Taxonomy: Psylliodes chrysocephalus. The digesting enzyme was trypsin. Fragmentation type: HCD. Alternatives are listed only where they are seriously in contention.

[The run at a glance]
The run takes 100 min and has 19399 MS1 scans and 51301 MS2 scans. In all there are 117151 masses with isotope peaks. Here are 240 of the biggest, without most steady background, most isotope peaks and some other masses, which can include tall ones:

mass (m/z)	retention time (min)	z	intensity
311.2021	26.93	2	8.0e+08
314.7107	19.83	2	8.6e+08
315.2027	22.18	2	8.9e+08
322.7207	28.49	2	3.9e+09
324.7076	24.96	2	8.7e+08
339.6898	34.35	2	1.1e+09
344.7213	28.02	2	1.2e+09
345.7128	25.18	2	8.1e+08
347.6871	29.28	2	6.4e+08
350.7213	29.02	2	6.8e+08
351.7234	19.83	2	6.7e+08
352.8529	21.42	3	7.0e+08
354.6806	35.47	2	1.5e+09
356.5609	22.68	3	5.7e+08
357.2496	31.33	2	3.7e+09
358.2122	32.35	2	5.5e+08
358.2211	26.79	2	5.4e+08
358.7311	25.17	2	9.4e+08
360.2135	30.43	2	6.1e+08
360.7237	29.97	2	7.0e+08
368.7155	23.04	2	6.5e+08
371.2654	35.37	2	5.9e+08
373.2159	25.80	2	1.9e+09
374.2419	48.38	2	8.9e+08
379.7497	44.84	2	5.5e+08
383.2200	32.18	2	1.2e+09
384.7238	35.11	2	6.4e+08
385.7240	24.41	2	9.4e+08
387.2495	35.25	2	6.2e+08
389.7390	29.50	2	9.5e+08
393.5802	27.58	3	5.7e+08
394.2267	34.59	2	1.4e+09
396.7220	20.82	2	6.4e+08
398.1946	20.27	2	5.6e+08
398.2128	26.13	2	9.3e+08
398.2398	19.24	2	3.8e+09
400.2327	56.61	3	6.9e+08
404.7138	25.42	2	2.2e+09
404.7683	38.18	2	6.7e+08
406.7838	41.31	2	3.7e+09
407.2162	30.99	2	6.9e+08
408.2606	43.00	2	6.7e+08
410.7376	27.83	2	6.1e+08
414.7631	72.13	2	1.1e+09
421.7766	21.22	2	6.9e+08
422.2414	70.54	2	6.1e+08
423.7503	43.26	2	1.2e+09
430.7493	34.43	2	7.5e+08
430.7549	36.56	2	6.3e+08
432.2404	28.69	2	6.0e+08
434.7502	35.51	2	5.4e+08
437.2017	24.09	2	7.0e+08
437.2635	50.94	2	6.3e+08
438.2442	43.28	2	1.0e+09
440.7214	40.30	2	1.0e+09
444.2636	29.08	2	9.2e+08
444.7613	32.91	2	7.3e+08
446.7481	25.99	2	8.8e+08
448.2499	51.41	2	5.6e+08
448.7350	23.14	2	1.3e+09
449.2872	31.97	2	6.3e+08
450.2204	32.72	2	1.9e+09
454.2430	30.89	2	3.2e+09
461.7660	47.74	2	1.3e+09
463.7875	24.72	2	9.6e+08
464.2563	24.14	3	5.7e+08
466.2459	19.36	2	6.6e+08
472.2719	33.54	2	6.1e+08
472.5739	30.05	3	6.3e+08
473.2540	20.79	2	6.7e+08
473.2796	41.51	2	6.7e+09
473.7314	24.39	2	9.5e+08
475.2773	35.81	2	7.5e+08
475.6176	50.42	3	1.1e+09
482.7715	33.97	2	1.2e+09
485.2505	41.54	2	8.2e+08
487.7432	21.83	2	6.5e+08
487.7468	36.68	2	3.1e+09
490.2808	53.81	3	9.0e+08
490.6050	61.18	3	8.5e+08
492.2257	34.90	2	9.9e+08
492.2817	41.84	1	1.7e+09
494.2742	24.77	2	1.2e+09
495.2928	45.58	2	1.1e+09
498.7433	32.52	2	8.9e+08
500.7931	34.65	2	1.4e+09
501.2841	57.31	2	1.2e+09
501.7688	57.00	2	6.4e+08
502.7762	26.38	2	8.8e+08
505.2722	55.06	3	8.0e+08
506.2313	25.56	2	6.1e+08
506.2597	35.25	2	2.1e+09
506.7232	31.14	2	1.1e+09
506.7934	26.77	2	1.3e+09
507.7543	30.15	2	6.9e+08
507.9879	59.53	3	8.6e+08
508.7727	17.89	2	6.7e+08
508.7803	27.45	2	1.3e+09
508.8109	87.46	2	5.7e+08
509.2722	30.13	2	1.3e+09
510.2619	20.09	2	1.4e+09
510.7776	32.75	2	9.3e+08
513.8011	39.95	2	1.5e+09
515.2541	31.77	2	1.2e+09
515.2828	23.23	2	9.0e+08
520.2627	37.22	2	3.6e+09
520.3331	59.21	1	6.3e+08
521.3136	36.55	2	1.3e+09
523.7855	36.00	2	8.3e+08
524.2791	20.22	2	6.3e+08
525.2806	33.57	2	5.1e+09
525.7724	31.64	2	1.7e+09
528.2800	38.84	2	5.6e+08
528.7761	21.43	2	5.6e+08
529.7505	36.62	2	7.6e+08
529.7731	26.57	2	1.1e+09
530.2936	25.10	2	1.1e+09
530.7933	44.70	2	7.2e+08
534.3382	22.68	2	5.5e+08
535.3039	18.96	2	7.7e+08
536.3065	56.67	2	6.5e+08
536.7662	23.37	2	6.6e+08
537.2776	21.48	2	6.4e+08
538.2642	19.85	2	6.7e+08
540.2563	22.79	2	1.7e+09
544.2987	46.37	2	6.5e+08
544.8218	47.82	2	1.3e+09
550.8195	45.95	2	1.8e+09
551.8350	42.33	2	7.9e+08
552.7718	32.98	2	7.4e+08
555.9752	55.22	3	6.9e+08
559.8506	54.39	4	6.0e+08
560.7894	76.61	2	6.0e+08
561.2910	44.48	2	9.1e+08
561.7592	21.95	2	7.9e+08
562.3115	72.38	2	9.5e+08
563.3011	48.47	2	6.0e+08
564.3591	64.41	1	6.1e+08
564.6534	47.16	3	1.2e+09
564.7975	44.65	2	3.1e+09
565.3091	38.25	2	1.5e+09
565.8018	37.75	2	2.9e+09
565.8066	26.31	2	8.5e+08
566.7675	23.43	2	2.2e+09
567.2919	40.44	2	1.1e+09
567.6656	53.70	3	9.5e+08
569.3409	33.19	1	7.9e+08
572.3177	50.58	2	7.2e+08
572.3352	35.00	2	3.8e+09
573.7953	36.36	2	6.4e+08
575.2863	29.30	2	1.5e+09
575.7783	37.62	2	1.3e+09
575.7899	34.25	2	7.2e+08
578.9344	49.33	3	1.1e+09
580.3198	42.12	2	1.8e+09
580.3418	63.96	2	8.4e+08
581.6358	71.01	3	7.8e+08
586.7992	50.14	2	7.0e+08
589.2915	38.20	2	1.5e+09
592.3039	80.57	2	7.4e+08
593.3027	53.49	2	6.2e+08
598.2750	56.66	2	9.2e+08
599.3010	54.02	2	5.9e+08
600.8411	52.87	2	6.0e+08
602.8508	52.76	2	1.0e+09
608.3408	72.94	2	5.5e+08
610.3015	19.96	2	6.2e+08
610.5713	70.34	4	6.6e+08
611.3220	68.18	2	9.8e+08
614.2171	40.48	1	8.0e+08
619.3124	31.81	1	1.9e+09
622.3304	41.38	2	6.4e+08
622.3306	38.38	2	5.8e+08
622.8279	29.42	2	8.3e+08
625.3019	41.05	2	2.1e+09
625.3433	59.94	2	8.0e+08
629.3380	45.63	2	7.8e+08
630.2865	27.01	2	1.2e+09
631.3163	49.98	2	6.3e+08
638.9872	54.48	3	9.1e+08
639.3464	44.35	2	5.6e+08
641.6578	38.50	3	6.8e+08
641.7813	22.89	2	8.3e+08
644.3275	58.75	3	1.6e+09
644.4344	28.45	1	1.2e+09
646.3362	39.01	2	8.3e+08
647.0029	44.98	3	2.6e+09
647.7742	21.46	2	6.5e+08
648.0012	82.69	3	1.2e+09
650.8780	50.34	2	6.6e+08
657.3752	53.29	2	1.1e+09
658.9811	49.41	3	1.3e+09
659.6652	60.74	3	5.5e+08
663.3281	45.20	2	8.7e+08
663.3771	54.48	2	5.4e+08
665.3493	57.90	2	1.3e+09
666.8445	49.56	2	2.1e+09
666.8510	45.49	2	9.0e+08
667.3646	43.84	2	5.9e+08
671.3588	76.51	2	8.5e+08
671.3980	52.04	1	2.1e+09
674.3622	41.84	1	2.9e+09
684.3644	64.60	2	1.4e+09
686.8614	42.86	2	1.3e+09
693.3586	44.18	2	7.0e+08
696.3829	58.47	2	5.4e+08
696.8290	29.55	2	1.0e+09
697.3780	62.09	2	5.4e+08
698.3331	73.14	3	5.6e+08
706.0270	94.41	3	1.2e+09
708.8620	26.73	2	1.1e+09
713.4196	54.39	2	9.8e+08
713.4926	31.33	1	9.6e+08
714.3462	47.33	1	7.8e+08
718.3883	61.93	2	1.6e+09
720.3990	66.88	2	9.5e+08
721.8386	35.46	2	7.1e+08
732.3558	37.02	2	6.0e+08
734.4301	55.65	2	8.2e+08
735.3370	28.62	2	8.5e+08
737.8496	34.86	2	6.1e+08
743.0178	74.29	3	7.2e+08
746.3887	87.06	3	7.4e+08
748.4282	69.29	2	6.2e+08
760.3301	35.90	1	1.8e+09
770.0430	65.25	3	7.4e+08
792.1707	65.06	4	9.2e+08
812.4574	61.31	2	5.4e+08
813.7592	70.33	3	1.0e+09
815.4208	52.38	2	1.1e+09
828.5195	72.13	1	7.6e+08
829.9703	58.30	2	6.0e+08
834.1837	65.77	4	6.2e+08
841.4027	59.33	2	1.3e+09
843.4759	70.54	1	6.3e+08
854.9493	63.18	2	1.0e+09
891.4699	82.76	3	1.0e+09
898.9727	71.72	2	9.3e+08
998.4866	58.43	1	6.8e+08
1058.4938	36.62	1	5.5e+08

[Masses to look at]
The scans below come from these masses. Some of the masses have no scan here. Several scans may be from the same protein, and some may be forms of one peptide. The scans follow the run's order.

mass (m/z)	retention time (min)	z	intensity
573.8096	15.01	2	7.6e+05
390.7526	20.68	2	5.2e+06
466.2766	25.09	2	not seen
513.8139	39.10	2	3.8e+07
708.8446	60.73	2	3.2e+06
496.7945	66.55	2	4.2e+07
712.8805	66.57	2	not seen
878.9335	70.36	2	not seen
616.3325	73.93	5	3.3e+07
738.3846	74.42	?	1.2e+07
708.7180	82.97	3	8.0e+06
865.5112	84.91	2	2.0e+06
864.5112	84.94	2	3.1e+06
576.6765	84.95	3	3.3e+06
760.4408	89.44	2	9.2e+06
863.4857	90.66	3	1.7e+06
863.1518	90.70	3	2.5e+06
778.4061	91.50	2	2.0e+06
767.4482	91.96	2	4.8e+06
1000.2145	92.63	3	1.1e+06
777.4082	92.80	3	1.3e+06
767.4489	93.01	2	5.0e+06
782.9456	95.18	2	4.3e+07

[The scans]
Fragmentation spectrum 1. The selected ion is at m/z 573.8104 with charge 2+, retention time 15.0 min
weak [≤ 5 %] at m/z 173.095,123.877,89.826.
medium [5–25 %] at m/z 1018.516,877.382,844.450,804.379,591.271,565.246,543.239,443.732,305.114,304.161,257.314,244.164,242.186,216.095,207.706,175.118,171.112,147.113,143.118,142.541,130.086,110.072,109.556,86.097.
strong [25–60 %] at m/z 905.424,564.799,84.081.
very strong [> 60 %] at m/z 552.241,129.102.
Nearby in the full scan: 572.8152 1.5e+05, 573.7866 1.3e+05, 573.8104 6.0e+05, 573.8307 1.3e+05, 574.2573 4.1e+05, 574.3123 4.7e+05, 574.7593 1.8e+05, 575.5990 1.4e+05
ID: KLTNVSAEER
Probability: 0.95
Peak annotations: 905.424 = y8, 84.081 = Imm-K-NH3, 564.799 = precursor-H2O^2+, 591.271 = y5, 304.161 = y2, 1018.516 = y9, 86.097 = Imm-L/I, 242.186 = b2, 175.118 = y1, 804.379 = y7

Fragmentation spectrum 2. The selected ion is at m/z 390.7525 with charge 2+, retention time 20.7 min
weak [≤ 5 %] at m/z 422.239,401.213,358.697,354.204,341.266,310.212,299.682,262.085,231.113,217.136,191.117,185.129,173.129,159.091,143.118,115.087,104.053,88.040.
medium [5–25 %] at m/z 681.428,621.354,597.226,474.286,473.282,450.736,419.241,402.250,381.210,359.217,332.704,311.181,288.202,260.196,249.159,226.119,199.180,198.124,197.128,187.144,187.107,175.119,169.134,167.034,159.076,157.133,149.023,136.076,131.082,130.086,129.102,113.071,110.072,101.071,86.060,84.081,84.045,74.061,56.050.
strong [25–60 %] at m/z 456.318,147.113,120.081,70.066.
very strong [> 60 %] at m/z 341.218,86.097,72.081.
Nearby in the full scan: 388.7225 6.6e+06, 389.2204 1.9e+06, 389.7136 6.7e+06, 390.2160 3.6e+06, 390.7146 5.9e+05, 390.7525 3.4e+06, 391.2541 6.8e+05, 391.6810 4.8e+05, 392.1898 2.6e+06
ID: VPQPVLK
Probability: 0.99
Peak annotations: 341.218 = y6^2+, 72.081 = Imm-V, 86.097 = Imm-L/I, 70.066 = Imm-P, 456.318 = y4, 147.113 = y1, 226.119 = int PQ, 129.102 = y1-H2O, 84.081 = Imm-K-NH3, 130.086 = y1-NH3, 169.134 = a2, 681.428 = y6, 197.128 = b2, 260.196 = y2, 84.045 = Imm-Q-NH3, 332.704 = y6-NH3^2+, 101.071 = Imm-Q, 198.124 = int PQ-CO, 310.212 = int PVL, 422.239 = b4

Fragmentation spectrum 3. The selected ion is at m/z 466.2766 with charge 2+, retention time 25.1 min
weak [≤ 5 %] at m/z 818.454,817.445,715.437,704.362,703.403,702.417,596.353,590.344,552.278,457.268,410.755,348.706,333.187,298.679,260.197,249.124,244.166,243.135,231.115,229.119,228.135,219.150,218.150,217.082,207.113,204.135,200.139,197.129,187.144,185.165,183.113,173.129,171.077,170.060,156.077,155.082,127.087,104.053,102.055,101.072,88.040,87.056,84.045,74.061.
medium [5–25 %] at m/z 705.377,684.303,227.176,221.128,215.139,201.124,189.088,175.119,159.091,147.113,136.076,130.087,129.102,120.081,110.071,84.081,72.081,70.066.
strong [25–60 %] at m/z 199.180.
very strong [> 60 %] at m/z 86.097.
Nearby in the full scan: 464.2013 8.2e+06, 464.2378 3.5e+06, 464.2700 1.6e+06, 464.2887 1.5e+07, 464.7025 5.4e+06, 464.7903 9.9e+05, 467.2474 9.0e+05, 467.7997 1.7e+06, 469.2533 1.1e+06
ID: LIDAASTIK
Probability: 0.99
Peak annotations: 86.097 = Imm-L/I, 199.180 = a2, 705.377 = y7, 147.113 = y1, 129.102 = y1-H2O, 227.176 = b2, 84.081 = Imm-K-NH3, 215.139 = int TI, 189.088 = int ST, 201.124 = int ID-CO, 130.087 = y1-NH3, 818.454 = y8, 74.061 = Imm-T, 187.144 = int TI-CO, 260.197 = y2, 229.119 = int ID, 457.268 = precursor-H2O^2+, 197.129 = int TI-H2O, 171.077 = int ST-H2O, 88.040 = Imm-D

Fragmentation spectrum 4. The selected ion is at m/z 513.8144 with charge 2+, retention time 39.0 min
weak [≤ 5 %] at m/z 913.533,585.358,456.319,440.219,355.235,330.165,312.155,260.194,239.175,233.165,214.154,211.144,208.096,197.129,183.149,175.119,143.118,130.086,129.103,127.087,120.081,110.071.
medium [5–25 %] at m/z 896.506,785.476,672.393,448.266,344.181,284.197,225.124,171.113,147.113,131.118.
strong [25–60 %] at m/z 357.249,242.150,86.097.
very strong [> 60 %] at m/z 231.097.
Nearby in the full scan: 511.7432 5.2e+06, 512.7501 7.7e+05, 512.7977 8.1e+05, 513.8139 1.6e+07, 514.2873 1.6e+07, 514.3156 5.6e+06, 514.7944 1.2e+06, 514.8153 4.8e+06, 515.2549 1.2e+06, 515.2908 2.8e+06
ID: LQLSEVPLK
Probability: 0.99
Peak annotations: 86.097 = Imm-L/I, 357.249 = y3, 242.150 = b2, 785.476 = y7, 672.393 = y6, 225.124 = b2-NH3, 448.266 = y8-H2O^2+, 147.113 = y1, 896.506 = y8-NH3, 456.319 = y4, 214.154 = a2, 129.103 = y1-H2O, 312.155 = int LSE-H2O, 197.129 = int VP, 211.144 = int PL, 183.149 = int PL-CO, 355.235 = b3, 585.358 = y5, 330.165 = int LSE, 130.086 = y1-NH3, 913.533 = y8, 260.194 = y2

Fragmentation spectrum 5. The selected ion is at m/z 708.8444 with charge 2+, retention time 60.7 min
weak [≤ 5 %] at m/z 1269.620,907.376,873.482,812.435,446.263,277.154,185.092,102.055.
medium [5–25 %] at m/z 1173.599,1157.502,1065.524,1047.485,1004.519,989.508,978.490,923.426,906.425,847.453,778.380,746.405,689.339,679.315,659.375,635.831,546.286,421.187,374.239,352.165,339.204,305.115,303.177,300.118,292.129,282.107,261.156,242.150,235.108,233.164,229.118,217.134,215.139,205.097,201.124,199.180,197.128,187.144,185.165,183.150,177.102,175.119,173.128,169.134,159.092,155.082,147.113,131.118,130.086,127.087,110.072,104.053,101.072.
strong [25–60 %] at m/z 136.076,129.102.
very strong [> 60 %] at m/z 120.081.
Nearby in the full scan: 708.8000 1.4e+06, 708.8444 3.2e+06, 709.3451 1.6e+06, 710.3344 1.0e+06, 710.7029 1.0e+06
ID: FGFSMTSLGDINK
Probability: 0.99
Peak annotations: 120.081 = Imm-F, 129.102 = y1-H2O, 847.453 = y8, 205.097 = b2, 1065.524 = y10, 147.113 = y1, 261.156 = y2, 201.124 = int SL, 746.405 = y7, 546.286 = y5, 978.490 = y9, 229.118 = int DI, 659.375 = y6, 130.086 = y1-NH3, 104.053 = Imm-M, 374.239 = y3, 235.108 = int FS, 177.102 = a2, 292.129 = int GFS, 421.187 = b4-H2O, 173.128 = int SL-CO, 352.165 = b3, 1269.620 = y12

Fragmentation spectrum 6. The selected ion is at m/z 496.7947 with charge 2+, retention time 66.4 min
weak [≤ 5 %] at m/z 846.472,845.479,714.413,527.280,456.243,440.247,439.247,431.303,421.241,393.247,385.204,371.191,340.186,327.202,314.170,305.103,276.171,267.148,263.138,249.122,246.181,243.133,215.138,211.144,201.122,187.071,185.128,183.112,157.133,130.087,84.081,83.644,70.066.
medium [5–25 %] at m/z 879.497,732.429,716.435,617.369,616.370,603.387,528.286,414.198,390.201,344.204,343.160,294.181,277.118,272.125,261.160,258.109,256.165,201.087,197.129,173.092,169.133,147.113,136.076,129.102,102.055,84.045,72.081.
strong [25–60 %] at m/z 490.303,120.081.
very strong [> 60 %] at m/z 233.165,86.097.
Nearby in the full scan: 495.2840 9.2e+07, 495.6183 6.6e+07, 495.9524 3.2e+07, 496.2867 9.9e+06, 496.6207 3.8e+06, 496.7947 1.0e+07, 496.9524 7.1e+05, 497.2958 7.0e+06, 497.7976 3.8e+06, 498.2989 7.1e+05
ID: LFELPVFK
Probability: 0.99
Peak annotations: 86.097 = Imm-L/I, 233.165 = a2, 120.081 = Imm-F, 490.303 = y4, 732.429 = y6, 72.081 = Imm-V, 102.055 = Imm-E, 261.160 = b2, 294.181 = y2, 879.497 = y7, 603.387 = y5, 147.113 = y1, 197.129 = int PV, 129.102 = y1-H2O, 390.201 = b3, 84.045 = Imm-E-H2O, 277.118 = int FE, 169.133 = int PV-CO, 130.087 = y1-NH3, 714.413 = y6-H2O, 243.133 = int EL, 84.081 = Imm-K-NH3, 70.066 = Imm-P, 249.122 = int FE-CO, 211.144 = int LP, 340.186 = int ELP, 393.247 = y3, 846.472 = b7, 276.171 = y2-H2O, 215.138 = int EL-CO
Probable second peptide in the scan: AEAAIAIEVGEALVK, charge 3, m/z 495.28; its peaks: 201.087 = b2, 246.181 = y2, 272.125 = b3, 343.160 = b4, 456.243 = b5, 527.280 = b6, 616.370 = y6

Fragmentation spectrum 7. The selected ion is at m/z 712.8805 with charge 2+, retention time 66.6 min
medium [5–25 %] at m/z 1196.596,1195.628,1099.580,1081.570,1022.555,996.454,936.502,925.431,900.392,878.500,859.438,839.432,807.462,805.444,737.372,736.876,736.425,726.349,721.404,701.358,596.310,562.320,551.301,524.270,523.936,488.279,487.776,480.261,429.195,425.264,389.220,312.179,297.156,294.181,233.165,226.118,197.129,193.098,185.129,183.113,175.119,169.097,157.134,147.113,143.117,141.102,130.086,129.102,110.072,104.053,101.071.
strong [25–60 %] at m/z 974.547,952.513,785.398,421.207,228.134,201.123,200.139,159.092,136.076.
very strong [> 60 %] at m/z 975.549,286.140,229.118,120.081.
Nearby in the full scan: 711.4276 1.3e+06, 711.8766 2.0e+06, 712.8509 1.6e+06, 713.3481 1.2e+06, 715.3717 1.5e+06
ID: VEGYPGVGLAWFK selected as M+2
Probability: 0.99
Peak annotations: 120.081 = Imm-F, 975.549 = y9 isotope, 229.118 = b2, 286.140 = b3, 159.092 = Imm-W, 201.123 = a2, 974.547 = y9, 136.076 = Imm-Y, 488.279 = y9^2+ isotope, 147.113 = y1, 129.102 = y1-H2O, 480.261 = y3, 487.776 = y9^2+, 721.404 = y6, 130.086 = y1-NH3, 551.301 = y4, 294.181 = y2

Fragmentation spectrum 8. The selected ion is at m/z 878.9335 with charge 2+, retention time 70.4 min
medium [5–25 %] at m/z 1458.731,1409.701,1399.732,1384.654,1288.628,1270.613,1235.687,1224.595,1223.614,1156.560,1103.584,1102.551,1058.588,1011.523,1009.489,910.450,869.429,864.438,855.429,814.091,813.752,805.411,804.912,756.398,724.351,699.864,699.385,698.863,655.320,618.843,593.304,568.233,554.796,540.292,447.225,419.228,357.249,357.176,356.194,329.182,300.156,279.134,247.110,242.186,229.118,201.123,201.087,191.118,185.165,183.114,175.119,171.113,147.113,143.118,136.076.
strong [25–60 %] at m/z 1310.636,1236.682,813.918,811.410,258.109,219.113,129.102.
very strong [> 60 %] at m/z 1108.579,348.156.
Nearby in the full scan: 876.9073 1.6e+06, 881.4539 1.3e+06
ID: FAEVSDPTVGVDFFAR
Probability: 0.99
Peak annotations: 1108.579 = y10, 348.156 = b3, 219.113 = b2, 1310.636 = y12, 811.410 = y7, 191.118 = a2, 1223.614 = y11, 540.292 = y4, 447.225 = b4, 201.123 = int TV, 655.320 = y5, 419.228 = a4, 554.796 = y10^2+, 175.119 = y1, 183.114 = int TV-H2O, 1409.701 = y13, 229.118 = int EV, 201.087 = int AE, 1011.523 = y9, 1102.551 = b11, 300.156 = int AEV

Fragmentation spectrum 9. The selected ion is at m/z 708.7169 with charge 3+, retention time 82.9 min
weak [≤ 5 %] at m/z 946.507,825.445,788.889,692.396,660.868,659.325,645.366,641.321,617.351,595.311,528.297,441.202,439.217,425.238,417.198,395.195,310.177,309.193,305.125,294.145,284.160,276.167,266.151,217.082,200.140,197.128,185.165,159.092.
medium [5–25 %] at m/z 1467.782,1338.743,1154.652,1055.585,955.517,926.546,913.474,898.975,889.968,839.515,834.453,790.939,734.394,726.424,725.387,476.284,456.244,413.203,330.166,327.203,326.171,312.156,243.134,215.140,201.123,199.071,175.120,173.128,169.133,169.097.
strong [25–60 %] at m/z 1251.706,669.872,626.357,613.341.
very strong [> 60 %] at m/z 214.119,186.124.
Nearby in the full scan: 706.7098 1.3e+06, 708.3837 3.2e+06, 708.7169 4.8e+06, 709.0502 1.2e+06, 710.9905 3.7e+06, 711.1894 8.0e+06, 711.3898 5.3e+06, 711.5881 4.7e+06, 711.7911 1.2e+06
ID: NVLESLESPVESIIHSLTR selected as M+1
Probability: 0.99
Peak annotations: 186.124 = a2, 214.119 = b2, 1251.706 = y11, 669.872 = y12^2+, 626.357 = y11^2+, 613.341 = y5, 327.203 = b3, 726.424 = y6, 330.166 = int LES, 834.453 = y15^2+, 243.134 = int LE, 1338.743 = y12, 1055.585 = y9, 926.546 = y8, 955.517 = y17^2+, 476.284 = y4, 312.156 = int LES-H2O, 734.394 = y13^2+, 898.975 = y16^2+, 173.128 = int SL-CO, 215.140 = int LT, 725.387 = y13-H2O^2+, 201.123 = int SL, 1467.782 = y13, 889.968 = y16-H2O^2+, 839.515 = y7, 1154.652 = y10, 169.133 = int PV-CO, 790.939 = y14^2+, 175.120 = y1, 456.244 = b4, 199.071 = int ES-H2O, 326.171 = int PVE, 413.203 = int ESPV, 197.128 = int PV, 276.167 = y2, 417.198 = int SLES, 825.445 = y15-H2O^2+, 217.082 = int ES, 946.507 = y17-H2O^2+, 528.297 = y9^2+, 284.160 = int SPV, 660.868 = y12-H2O^2+, 439.217 = b4-NH3, 617.351 = y11-H2O^2+, 309.193 = b3-H2O, 310.177 = b3-NH3, 266.151 = int SPV-H2O

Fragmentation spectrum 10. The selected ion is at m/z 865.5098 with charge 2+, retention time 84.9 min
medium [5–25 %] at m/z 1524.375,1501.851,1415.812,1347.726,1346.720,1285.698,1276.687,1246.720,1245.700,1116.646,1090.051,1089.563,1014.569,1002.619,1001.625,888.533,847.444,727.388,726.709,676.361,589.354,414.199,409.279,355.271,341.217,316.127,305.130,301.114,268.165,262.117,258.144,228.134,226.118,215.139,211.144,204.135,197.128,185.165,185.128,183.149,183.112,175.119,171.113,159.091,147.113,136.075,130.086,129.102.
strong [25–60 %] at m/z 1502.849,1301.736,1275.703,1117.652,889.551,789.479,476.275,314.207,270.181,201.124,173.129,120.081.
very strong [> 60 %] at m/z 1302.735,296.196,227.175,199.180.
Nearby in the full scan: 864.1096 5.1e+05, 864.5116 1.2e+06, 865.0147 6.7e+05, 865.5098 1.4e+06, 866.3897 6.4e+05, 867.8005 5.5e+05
ID: IISIGQ(+0.98)DIVSLLSLEK selected as M+1
Probability: 0.85
Competing matches: IISIGQDIVSLLSLEK selected as M+2 (confidence 0.05)
A deamidated peptide is hard to tell from a heavier isotope of the unmodified one.
Peak annotations (best match): 199.180 = a2, 296.196 = b3-H2O, 1302.735 = y12, 227.175 = b2, 314.207 = b3, 173.129 = int IS-CO, 1502.849 = y14, 201.124 = int IS, 789.479 = y7, 1117.652 = y10 isotope, 476.275 = y4, 129.102 = y1-H2O, 888.533 = y8, 589.354 = y5, 409.279 = b4-H2O, 1245.700 = y11, 147.113 = y1, 171.113 = int IG, 258.144 = y2-H2O, 1415.812 = y13, 1116.646 = y10, 130.086 = y1-NH3, 1285.698 = y12-NH3, 1001.625 = y9, 183.112 = int IS-H2O

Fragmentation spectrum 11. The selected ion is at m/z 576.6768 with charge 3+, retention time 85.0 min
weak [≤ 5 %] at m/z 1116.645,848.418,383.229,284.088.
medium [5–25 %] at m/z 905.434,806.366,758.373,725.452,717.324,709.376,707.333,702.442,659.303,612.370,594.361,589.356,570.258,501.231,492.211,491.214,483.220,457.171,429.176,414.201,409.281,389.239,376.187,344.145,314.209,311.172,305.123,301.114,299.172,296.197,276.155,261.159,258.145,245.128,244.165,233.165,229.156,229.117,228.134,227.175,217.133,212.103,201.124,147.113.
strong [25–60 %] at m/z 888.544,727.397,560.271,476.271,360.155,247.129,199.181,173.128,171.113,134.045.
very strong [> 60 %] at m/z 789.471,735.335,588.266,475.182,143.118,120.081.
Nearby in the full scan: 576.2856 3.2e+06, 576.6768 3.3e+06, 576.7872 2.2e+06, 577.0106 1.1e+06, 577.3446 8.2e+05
ID: IISIGQDIVSLLSLEK
Probability: 0.99
Peak annotations: 789.471 = y7, 199.181 = a2, 888.544 = y8, 727.397 = b7, 476.271 = y4, 227.175 = b2, 589.356 = y5, 702.442 = y6, 314.209 = b3, 612.370 = b6, 296.197 = b3-H2O, 301.114 = int GQD, 414.201 = int IGQD, 258.145 = y2-H2O, 594.361 = b6-H2O, 389.239 = y3, 276.155 = y2, 147.113 = y1, 409.281 = b4-H2O, 299.172 = int IGQ, 1116.645 = y10

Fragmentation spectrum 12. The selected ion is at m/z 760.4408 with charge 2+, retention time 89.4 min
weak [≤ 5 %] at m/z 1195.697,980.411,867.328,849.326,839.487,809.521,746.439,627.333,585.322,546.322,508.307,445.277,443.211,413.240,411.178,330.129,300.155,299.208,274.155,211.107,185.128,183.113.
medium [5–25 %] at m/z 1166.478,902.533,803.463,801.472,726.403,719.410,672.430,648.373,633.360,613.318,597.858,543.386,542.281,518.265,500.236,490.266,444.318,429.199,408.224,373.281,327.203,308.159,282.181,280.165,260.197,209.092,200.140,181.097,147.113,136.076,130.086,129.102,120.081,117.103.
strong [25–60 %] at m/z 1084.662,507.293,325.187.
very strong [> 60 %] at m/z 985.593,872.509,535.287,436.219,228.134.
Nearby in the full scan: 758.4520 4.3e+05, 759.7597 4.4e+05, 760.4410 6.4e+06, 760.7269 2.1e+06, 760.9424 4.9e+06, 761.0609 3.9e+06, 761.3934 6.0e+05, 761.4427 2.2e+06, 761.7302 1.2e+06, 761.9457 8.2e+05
ID: (-17.03)-QPVQVLAEEVALLK
Probability: 0.99
Peak annotations: 436.219 = b4, 985.593 = y9, 535.287 = b5, 872.509 = y8, 228.134 = int VQ, 325.187 = int PVQ, 1084.662 = y10, 507.293 = a5, 801.472 = y7, 280.165 = a3, 444.318 = y4, 408.224 = a4, 147.113 = y1, 260.197 = y2, 373.281 = y3, 648.373 = b6, 597.858 = y11-H2O^2+, 672.430 = y6, 209.092 = b2, 543.386 = y5, 200.140 = int VQ-CO, 327.203 = int VQV, 181.097 = a2, 518.265 = b5-NH3, 130.086 = y1-NH3, 308.159 = b3, 719.410 = b7, 429.199 = int AEEV, 129.102 = y1-H2O, 1195.697 = y11-NH3, 443.211 = int LAEE, 300.155 = int EVA, 185.128 = int LA, 413.240 = int VLAE, 330.129 = int AEE
Probable second peptide in the scan: SGETEDTFIADLVVGLSTGQIK, charge 3, m/z 760.73; its peaks: 445.277 = y4, 546.322 = y5, 633.360 = y6, 746.439 = y7, 803.463 = y8, 902.533 = y9, 1166.478 = b11

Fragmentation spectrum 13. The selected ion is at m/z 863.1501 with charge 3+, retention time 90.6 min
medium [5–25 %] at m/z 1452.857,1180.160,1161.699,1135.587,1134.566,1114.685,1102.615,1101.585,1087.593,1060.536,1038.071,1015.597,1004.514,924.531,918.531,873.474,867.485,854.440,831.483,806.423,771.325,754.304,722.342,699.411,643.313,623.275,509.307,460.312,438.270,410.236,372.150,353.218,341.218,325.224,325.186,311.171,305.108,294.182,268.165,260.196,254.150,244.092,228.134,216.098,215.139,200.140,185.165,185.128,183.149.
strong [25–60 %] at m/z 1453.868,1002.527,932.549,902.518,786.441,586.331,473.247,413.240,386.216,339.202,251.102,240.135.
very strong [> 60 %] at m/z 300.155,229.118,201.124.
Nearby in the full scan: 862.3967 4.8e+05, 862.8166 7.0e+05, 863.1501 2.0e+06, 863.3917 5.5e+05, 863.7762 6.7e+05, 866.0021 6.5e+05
ID: DIALVEDLHQPIQVLAEEISLLK selected as M+1
Probability: 0.99
Peak annotations: 300.155 = b3, 201.124 = a2, 229.118 = b2, 902.518 = y8, 413.240 = b4, 1453.868 = y13 isotope, 339.202 = int QPI, 1452.857 = y13, 1015.597 = y9, 1087.593 = y19^2+, 438.270 = int PIQV, 831.483 = y7, 1134.566 = b10, 460.312 = y4, 1114.685 = y10, 260.196 = y2, 1038.071 = y18^2+, 341.218 = int IQV

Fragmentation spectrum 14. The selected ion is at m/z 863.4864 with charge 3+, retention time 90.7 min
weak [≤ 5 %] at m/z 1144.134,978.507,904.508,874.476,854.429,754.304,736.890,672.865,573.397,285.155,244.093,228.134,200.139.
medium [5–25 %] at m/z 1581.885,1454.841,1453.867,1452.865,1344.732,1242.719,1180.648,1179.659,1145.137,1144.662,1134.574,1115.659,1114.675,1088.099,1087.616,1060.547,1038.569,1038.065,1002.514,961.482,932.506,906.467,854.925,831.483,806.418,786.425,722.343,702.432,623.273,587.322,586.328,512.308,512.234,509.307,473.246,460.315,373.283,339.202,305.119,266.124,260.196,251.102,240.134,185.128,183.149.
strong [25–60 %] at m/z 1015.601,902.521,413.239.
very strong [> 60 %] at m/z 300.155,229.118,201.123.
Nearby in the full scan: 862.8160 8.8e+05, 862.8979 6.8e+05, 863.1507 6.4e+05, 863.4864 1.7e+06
ID: DIALVEDLHQPIQVLAEEISLLK selected as M+2
Probability: 0.99
Peak annotations: 300.155 = b3, 201.123 = a2, 229.118 = b2, 902.521 = y8, 413.239 = b4, 1015.601 = y9, 1453.867 = y13 isotope, 1452.865 = y13, 831.483 = y7, 1087.616 = y19^2+, 460.315 = y4, 1134.574 = b10, 1114.675 = y10, 185.128 = int IA, 1344.732 = b12, 1242.719 = y11, 1038.569 = y18^2+ isotope, 1179.659 = y21^2+, 786.425 = b14^2+, 260.196 = y2, 266.124 = int HQ, 702.432 = y6, 512.308 = b5, 1038.065 = y18^2+, 339.202 = int QPI, 373.283 = y3, 736.890 = b13^2+, 228.134 = int QV, 672.865 = b12^2+, 573.397 = y5, 200.139 = int QV-CO, 1144.134 = y20^2+

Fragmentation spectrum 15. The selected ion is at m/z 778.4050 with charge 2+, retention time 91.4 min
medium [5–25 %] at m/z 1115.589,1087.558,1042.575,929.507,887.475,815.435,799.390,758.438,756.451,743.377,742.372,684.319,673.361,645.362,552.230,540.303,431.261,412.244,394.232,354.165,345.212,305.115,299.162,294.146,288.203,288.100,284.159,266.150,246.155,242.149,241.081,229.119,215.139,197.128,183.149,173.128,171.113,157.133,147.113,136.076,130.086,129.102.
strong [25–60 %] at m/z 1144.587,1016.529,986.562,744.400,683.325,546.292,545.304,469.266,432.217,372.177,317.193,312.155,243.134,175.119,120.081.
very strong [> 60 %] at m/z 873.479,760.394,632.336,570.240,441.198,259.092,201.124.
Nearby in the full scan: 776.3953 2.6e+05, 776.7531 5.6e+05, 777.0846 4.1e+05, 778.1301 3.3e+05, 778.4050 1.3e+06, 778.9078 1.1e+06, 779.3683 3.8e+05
ID: (-17.03)-QSIEELLQSIDAAR
Probability: 0.99
Peak annotations: 873.479 = y8, 570.240 = b5, 760.394 = y7, 632.336 = y6, 259.092 = int EE, 201.124 = int SI, 441.198 = b4, 243.134 = int IE, 986.562 = y9, 683.325 = b6, 312.155 = b3, 372.177 = int IEE, 432.217 = y4, 545.304 = y5, 175.119 = y1, 317.193 = y3, 294.146 = b3-H2O, 215.139 = int IE-CO, 241.081 = int EE-H2O, 284.159 = a3, 354.165 = int IEE-H2O, 552.230 = b5-H2O, 229.119 = int ID, 242.149 = int LQ, 246.155 = y2, 173.128 = int SI-CO

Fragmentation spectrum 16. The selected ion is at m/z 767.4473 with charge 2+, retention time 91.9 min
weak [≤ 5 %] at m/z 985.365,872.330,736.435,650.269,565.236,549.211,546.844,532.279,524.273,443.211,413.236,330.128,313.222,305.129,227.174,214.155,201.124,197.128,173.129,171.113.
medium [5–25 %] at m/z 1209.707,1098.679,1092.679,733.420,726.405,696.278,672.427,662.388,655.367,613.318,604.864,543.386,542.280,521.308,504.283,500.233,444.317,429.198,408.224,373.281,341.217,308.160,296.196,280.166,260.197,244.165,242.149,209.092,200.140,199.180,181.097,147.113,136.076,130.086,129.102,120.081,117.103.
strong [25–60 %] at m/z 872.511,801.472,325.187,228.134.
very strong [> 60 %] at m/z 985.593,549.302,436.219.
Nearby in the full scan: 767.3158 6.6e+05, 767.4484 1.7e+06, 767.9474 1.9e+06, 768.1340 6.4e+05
ID: (-17.03)-QPVQILAEEVALLK
Probability: 0.99
Peak annotations: 436.219 = b4, 985.593 = y9, 549.302 = b5, 872.511 = y8, 228.134 = int VQ, 325.187 = int PVQ, 801.472 = y7, 280.166 = a3, 521.308 = a5, 1098.679 = y10, 444.317 = y4, 408.224 = a4, 147.113 = y1, 373.281 = y3, 260.197 = y2, 672.427 = y6, 662.388 = b6, 209.092 = b2, 129.102 = y1-H2O, 543.386 = y5, 604.864 = y11-H2O^2+, 181.097 = a2, 308.160 = b3, 130.086 = y1-NH3, 1209.707 = y11-NH3, 341.217 = int VQI, 200.140 = int VQ-CO, 429.198 = int AEEV, 733.420 = b7, 199.180 = int IL-CO, 242.149 = int QI, 532.279 = b5-NH3, 214.155 = int QI-CO, 227.174 = int IL, 197.128 = int PV, 443.211 = int LAEE, 330.128 = int AEE, 171.113 = int VA, 413.236 = int EVAL

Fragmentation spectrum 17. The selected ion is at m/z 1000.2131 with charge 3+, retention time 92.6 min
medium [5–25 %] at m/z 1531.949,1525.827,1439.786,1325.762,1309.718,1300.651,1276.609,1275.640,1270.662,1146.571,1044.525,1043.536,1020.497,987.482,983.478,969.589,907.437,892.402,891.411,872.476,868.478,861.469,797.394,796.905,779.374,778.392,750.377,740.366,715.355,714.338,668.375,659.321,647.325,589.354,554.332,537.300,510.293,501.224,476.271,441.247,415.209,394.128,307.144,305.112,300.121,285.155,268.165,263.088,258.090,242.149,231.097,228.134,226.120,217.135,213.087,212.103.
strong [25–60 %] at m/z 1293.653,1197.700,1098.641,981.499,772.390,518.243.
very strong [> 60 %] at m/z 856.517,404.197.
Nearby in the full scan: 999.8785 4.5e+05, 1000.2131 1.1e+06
ID: VINNINSIMTDTEILQVELPGIIESLK selected as M+2
Probability: 0.90
Peak annotations: 856.517 = y8, 1098.641 = y10, 1197.700 = y11, 969.589 = y9, 268.165 = int LPG, 1325.762 = y12, 441.247 = b4, 554.332 = b5, 476.271 = y4, 589.354 = y5, 510.293 = int PGIIE, 868.478 = b8, 668.375 = b6, 537.300 = b5-NH3

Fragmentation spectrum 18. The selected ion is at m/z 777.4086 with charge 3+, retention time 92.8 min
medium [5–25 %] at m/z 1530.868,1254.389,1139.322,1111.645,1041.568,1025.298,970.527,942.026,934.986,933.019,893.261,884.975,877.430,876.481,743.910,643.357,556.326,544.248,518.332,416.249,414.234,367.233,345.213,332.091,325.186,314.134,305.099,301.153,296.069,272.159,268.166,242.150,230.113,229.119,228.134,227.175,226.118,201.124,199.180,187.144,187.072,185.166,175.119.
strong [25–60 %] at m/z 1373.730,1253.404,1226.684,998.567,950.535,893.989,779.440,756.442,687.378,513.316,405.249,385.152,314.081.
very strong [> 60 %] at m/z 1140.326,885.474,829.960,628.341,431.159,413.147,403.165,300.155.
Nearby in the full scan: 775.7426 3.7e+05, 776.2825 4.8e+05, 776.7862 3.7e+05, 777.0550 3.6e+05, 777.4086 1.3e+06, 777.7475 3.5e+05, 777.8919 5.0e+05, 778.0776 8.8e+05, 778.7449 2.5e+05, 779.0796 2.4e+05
ID: C(+39.99)TSVLQTAIFDLIEKPLNER
Probability: 0.70
Peak annotations: 885.474 = y7, 431.159 = b4, 413.147 = b4-H2O, 829.960 = y14^2+, 628.341 = y5, 403.165 = a4, 950.535 = y16^2+, 756.442 = y6, 893.989 = y15^2+, 779.440 = y13^2+, 998.567 = y8, 687.378 = y11^2+, 1226.684 = y10, 1373.730 = y11, 314.081 = b3-H2O, 544.248 = b5, 199.180 = int LI-CO, 743.910 = y12^2+, 230.113 = int QT, 301.153 = int QTA, 242.150 = int LQ, 556.326 = y9^2+, 175.119 = y1, 227.175 = int LI, 884.975 = y15-H2O^2+, 201.124 = int DL-CO, 942.026 = y16-NH3^2+, 332.091 = b3, 1111.645 = y9, 414.234 = int LQTA, 228.134 = int LN, 229.119 = int DL, 325.186 = int PLN

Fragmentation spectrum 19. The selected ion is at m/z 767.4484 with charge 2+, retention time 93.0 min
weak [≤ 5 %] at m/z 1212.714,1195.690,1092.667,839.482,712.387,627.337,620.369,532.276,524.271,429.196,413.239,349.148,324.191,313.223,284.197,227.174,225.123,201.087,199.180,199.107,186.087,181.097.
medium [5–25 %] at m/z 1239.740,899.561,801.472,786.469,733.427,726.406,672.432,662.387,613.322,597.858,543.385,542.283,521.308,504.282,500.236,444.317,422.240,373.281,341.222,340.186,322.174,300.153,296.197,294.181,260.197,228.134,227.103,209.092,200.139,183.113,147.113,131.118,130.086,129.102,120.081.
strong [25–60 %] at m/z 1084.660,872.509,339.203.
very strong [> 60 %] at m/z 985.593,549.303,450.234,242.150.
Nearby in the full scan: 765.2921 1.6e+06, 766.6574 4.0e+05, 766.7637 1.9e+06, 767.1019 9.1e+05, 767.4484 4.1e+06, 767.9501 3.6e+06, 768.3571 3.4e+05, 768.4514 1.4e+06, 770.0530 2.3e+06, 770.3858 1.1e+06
ID: (-17.03)-QPIQVLAEEVALLK
Probability: 0.99
Peak annotations: 450.234 = b4, 985.593 = y9, 549.303 = b5, 242.150 = int IQ, 872.509 = y8, 339.203 = int PIQ, 1084.660 = y10, 801.472 = y7, 521.308 = a5, 294.181 = a3, 422.240 = a4, 444.317 = y4, 147.113 = y1, 260.197 = y2, 373.281 = y3, 209.092 = b2, 672.432 = y6, 597.858 = y11-H2O^2+, 662.387 = b6, 200.139 = int QV-CO, 228.134 = int QV, 130.086 = y1-NH3, 543.385 = y5, 129.102 = y1-H2O, 322.174 = b3, 733.427 = b7, 300.153 = int EVA, 1195.690 = y11-NH3, 532.276 = b5-NH3, 429.196 = int AEEV, 199.180 = int LL-CO, 413.239 = int VLAE, 181.097 = a2, 227.174 = int LL, 284.197 = int VLA, 1212.714 = y11, 201.087 = int AE

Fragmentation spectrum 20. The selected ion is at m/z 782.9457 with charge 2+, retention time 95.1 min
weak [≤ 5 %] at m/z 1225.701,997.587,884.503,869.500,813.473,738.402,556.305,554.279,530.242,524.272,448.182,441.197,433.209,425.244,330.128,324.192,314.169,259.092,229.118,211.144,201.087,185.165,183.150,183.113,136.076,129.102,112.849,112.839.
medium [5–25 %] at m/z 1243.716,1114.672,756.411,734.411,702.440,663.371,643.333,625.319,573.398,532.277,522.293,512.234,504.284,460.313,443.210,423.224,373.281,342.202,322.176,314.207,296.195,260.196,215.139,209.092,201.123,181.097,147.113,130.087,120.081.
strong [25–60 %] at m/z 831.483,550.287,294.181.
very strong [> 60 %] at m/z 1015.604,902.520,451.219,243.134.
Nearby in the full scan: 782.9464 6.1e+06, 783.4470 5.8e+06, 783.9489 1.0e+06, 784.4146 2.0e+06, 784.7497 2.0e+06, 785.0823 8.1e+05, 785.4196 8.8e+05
ID: (-17.03)-QPIEVLAEEISLLK
Probability: 0.99
Peak annotations: 451.219 = b4, 1015.604 = y9, 243.134 = int IE, 902.520 = y8, 550.287 = b5, 294.181 = a3, 831.483 = y7, 460.313 = y4, 1114.672 = y10, 423.224 = a4, 342.202 = int IEV, 522.293 = a5, 663.371 = b6, 702.440 = y6, 209.092 = b2, 322.176 = b3, 260.196 = y2, 147.113 = y1, 573.398 = y5, 373.281 = y3, 215.139 = int IE-CO, 296.195 = int ISL-H2O, 532.277 = b5-H2O, 1243.716 = y11, 201.123 = int IS, 734.411 = b7, 443.210 = int LAEE, 130.087 = y1-NH3, 314.207 = int ISL, 181.097 = a2, 229.118 = int EV, 330.128 = int AEE, 183.113 = int IS-H2O, 324.192 = int IEV-H2O, 433.209 = b4-H2O, 129.102 = y1-H2O, 884.503 = y8-H2O, 259.092 = int EE, 183.150 = int PI-CO, 1225.701 = y11-H2O, 997.587 = y9-H2O, 201.087 = int AE, 211.144 = int PI, 314.169 = int LAE, 813.473 = y7-H2O

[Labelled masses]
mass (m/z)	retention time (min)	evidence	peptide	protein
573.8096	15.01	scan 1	KLTNVSAEER	5-formyltetrahydrofolate cyclo-ligase (A0A9P0CZ65)
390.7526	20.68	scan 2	VPQPVLK	Myosin light chain kinase, smooth muscle (A0A9P0G9M1)
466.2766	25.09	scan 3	LIDAASTIK	Myosin light chain kinase, smooth muscle (A0A9P0G9M1)
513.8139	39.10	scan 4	LQLSEVPLK	Myosin light chain kinase, smooth muscle (A0A9P0G9M1)
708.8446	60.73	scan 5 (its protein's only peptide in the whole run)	FGFSMTSLGDINK	Integrin alpha-PS1 (A0A9P0D4U8) (rests on one peptide)
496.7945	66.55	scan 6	LFELPVFK	5-formyltetrahydrofolate cyclo-ligase (A0A9P0CZ65)
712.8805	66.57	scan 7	VEGYPGVGLAWFK selected as M+2	Myosin light chain kinase, smooth muscle (A0A9P0G9M1)
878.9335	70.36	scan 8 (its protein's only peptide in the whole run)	FAEVSDPTVGVDFFAR	Ras-related protein Rab-39B (A0A9P0CMA9) (rests on one peptide)
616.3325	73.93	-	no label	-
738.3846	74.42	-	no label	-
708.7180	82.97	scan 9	NVLESLESPVESIIHSLTR selected as M+1	Myosin light chain kinase, smooth muscle (A0A9P0G9M1)
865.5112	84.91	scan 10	IISIGQ(+0.98)DIVSLLSLEK selected as M+1	Myosin light chain kinase, smooth muscle (A0A9P0G9M1)
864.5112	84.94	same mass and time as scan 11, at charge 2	IISIGQDIVSLLSLEK	Myosin light chain kinase, smooth muscle (A0A9P0G9M1)
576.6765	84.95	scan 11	IISIGQDIVSLLSLEK	Myosin light chain kinase, smooth muscle (A0A9P0G9M1)
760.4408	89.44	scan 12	(-17.03)-QPVQVLAEEVALLK	Myosin light chain kinase, smooth muscle (A0A9P0G9M1)
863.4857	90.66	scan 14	DIALVEDLHQPIQVLAEEISLLK selected as M+2	Myosin light chain kinase, smooth muscle (A0A9P0G9M1)
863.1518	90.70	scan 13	DIALVEDLHQPIQVLAEEISLLK selected as M+1	Myosin light chain kinase, smooth muscle (A0A9P0G9M1)
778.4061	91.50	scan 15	(-17.03)-QSIEELLQSIDAAR	Myosin light chain kinase, smooth muscle (A0A9P0G9M1)
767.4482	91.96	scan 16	(-17.03)-QPVQILAEEVALLK	Myosin light chain kinase, smooth muscle (A0A9P0G9M1)
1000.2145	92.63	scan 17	VINNINSIMTDTEILQVELPGIIESLK selected as M+2	Myosin light chain kinase, smooth muscle (A0A9P0G9M1)
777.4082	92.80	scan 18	C(+39.99)TSVLQTAIFDLIEKPLNER (uncertain)	Myosin light chain kinase, smooth muscle (A0A9P0G9M1), if the peptide is right
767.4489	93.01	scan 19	(-17.03)-QPIQVLAEEVALLK	Myosin light chain kinase, smooth muscle (A0A9P0G9M1)
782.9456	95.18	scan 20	(-17.03)-QPIEVLAEEISLLK	Myosin light chain kinase, smooth muscle (A0A9P0G9M1)

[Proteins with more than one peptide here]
- Scans 1 and 6: 2 peptides of 5-formyltetrahydrofolate cyclo-ligase (PSYICH_LOCUS8239, A0A9P0CZ65). These scans cover residues 27-36 and 47-54 of its 366 residues.
- Scans 2, 3, 4, 7, 9, 10, 11, 12, 13, 14, 15, 16, 17, 19 and 20: 13 peptides of Myosin light chain kinase, smooth muscle (PSYICH_LOCUS3362, A0A9P0G9M1). These scans cover residues 592-598, 1186-1194, 1282-1300, 1338-1351, 3917-3932, 5134-5156, 5444-5452, 6058-6071, 6609-6622, 7378-7391, 7589-7602, 8276-8302 and 10582-10594 of its 12291 residues. Scan 18 may belong here too.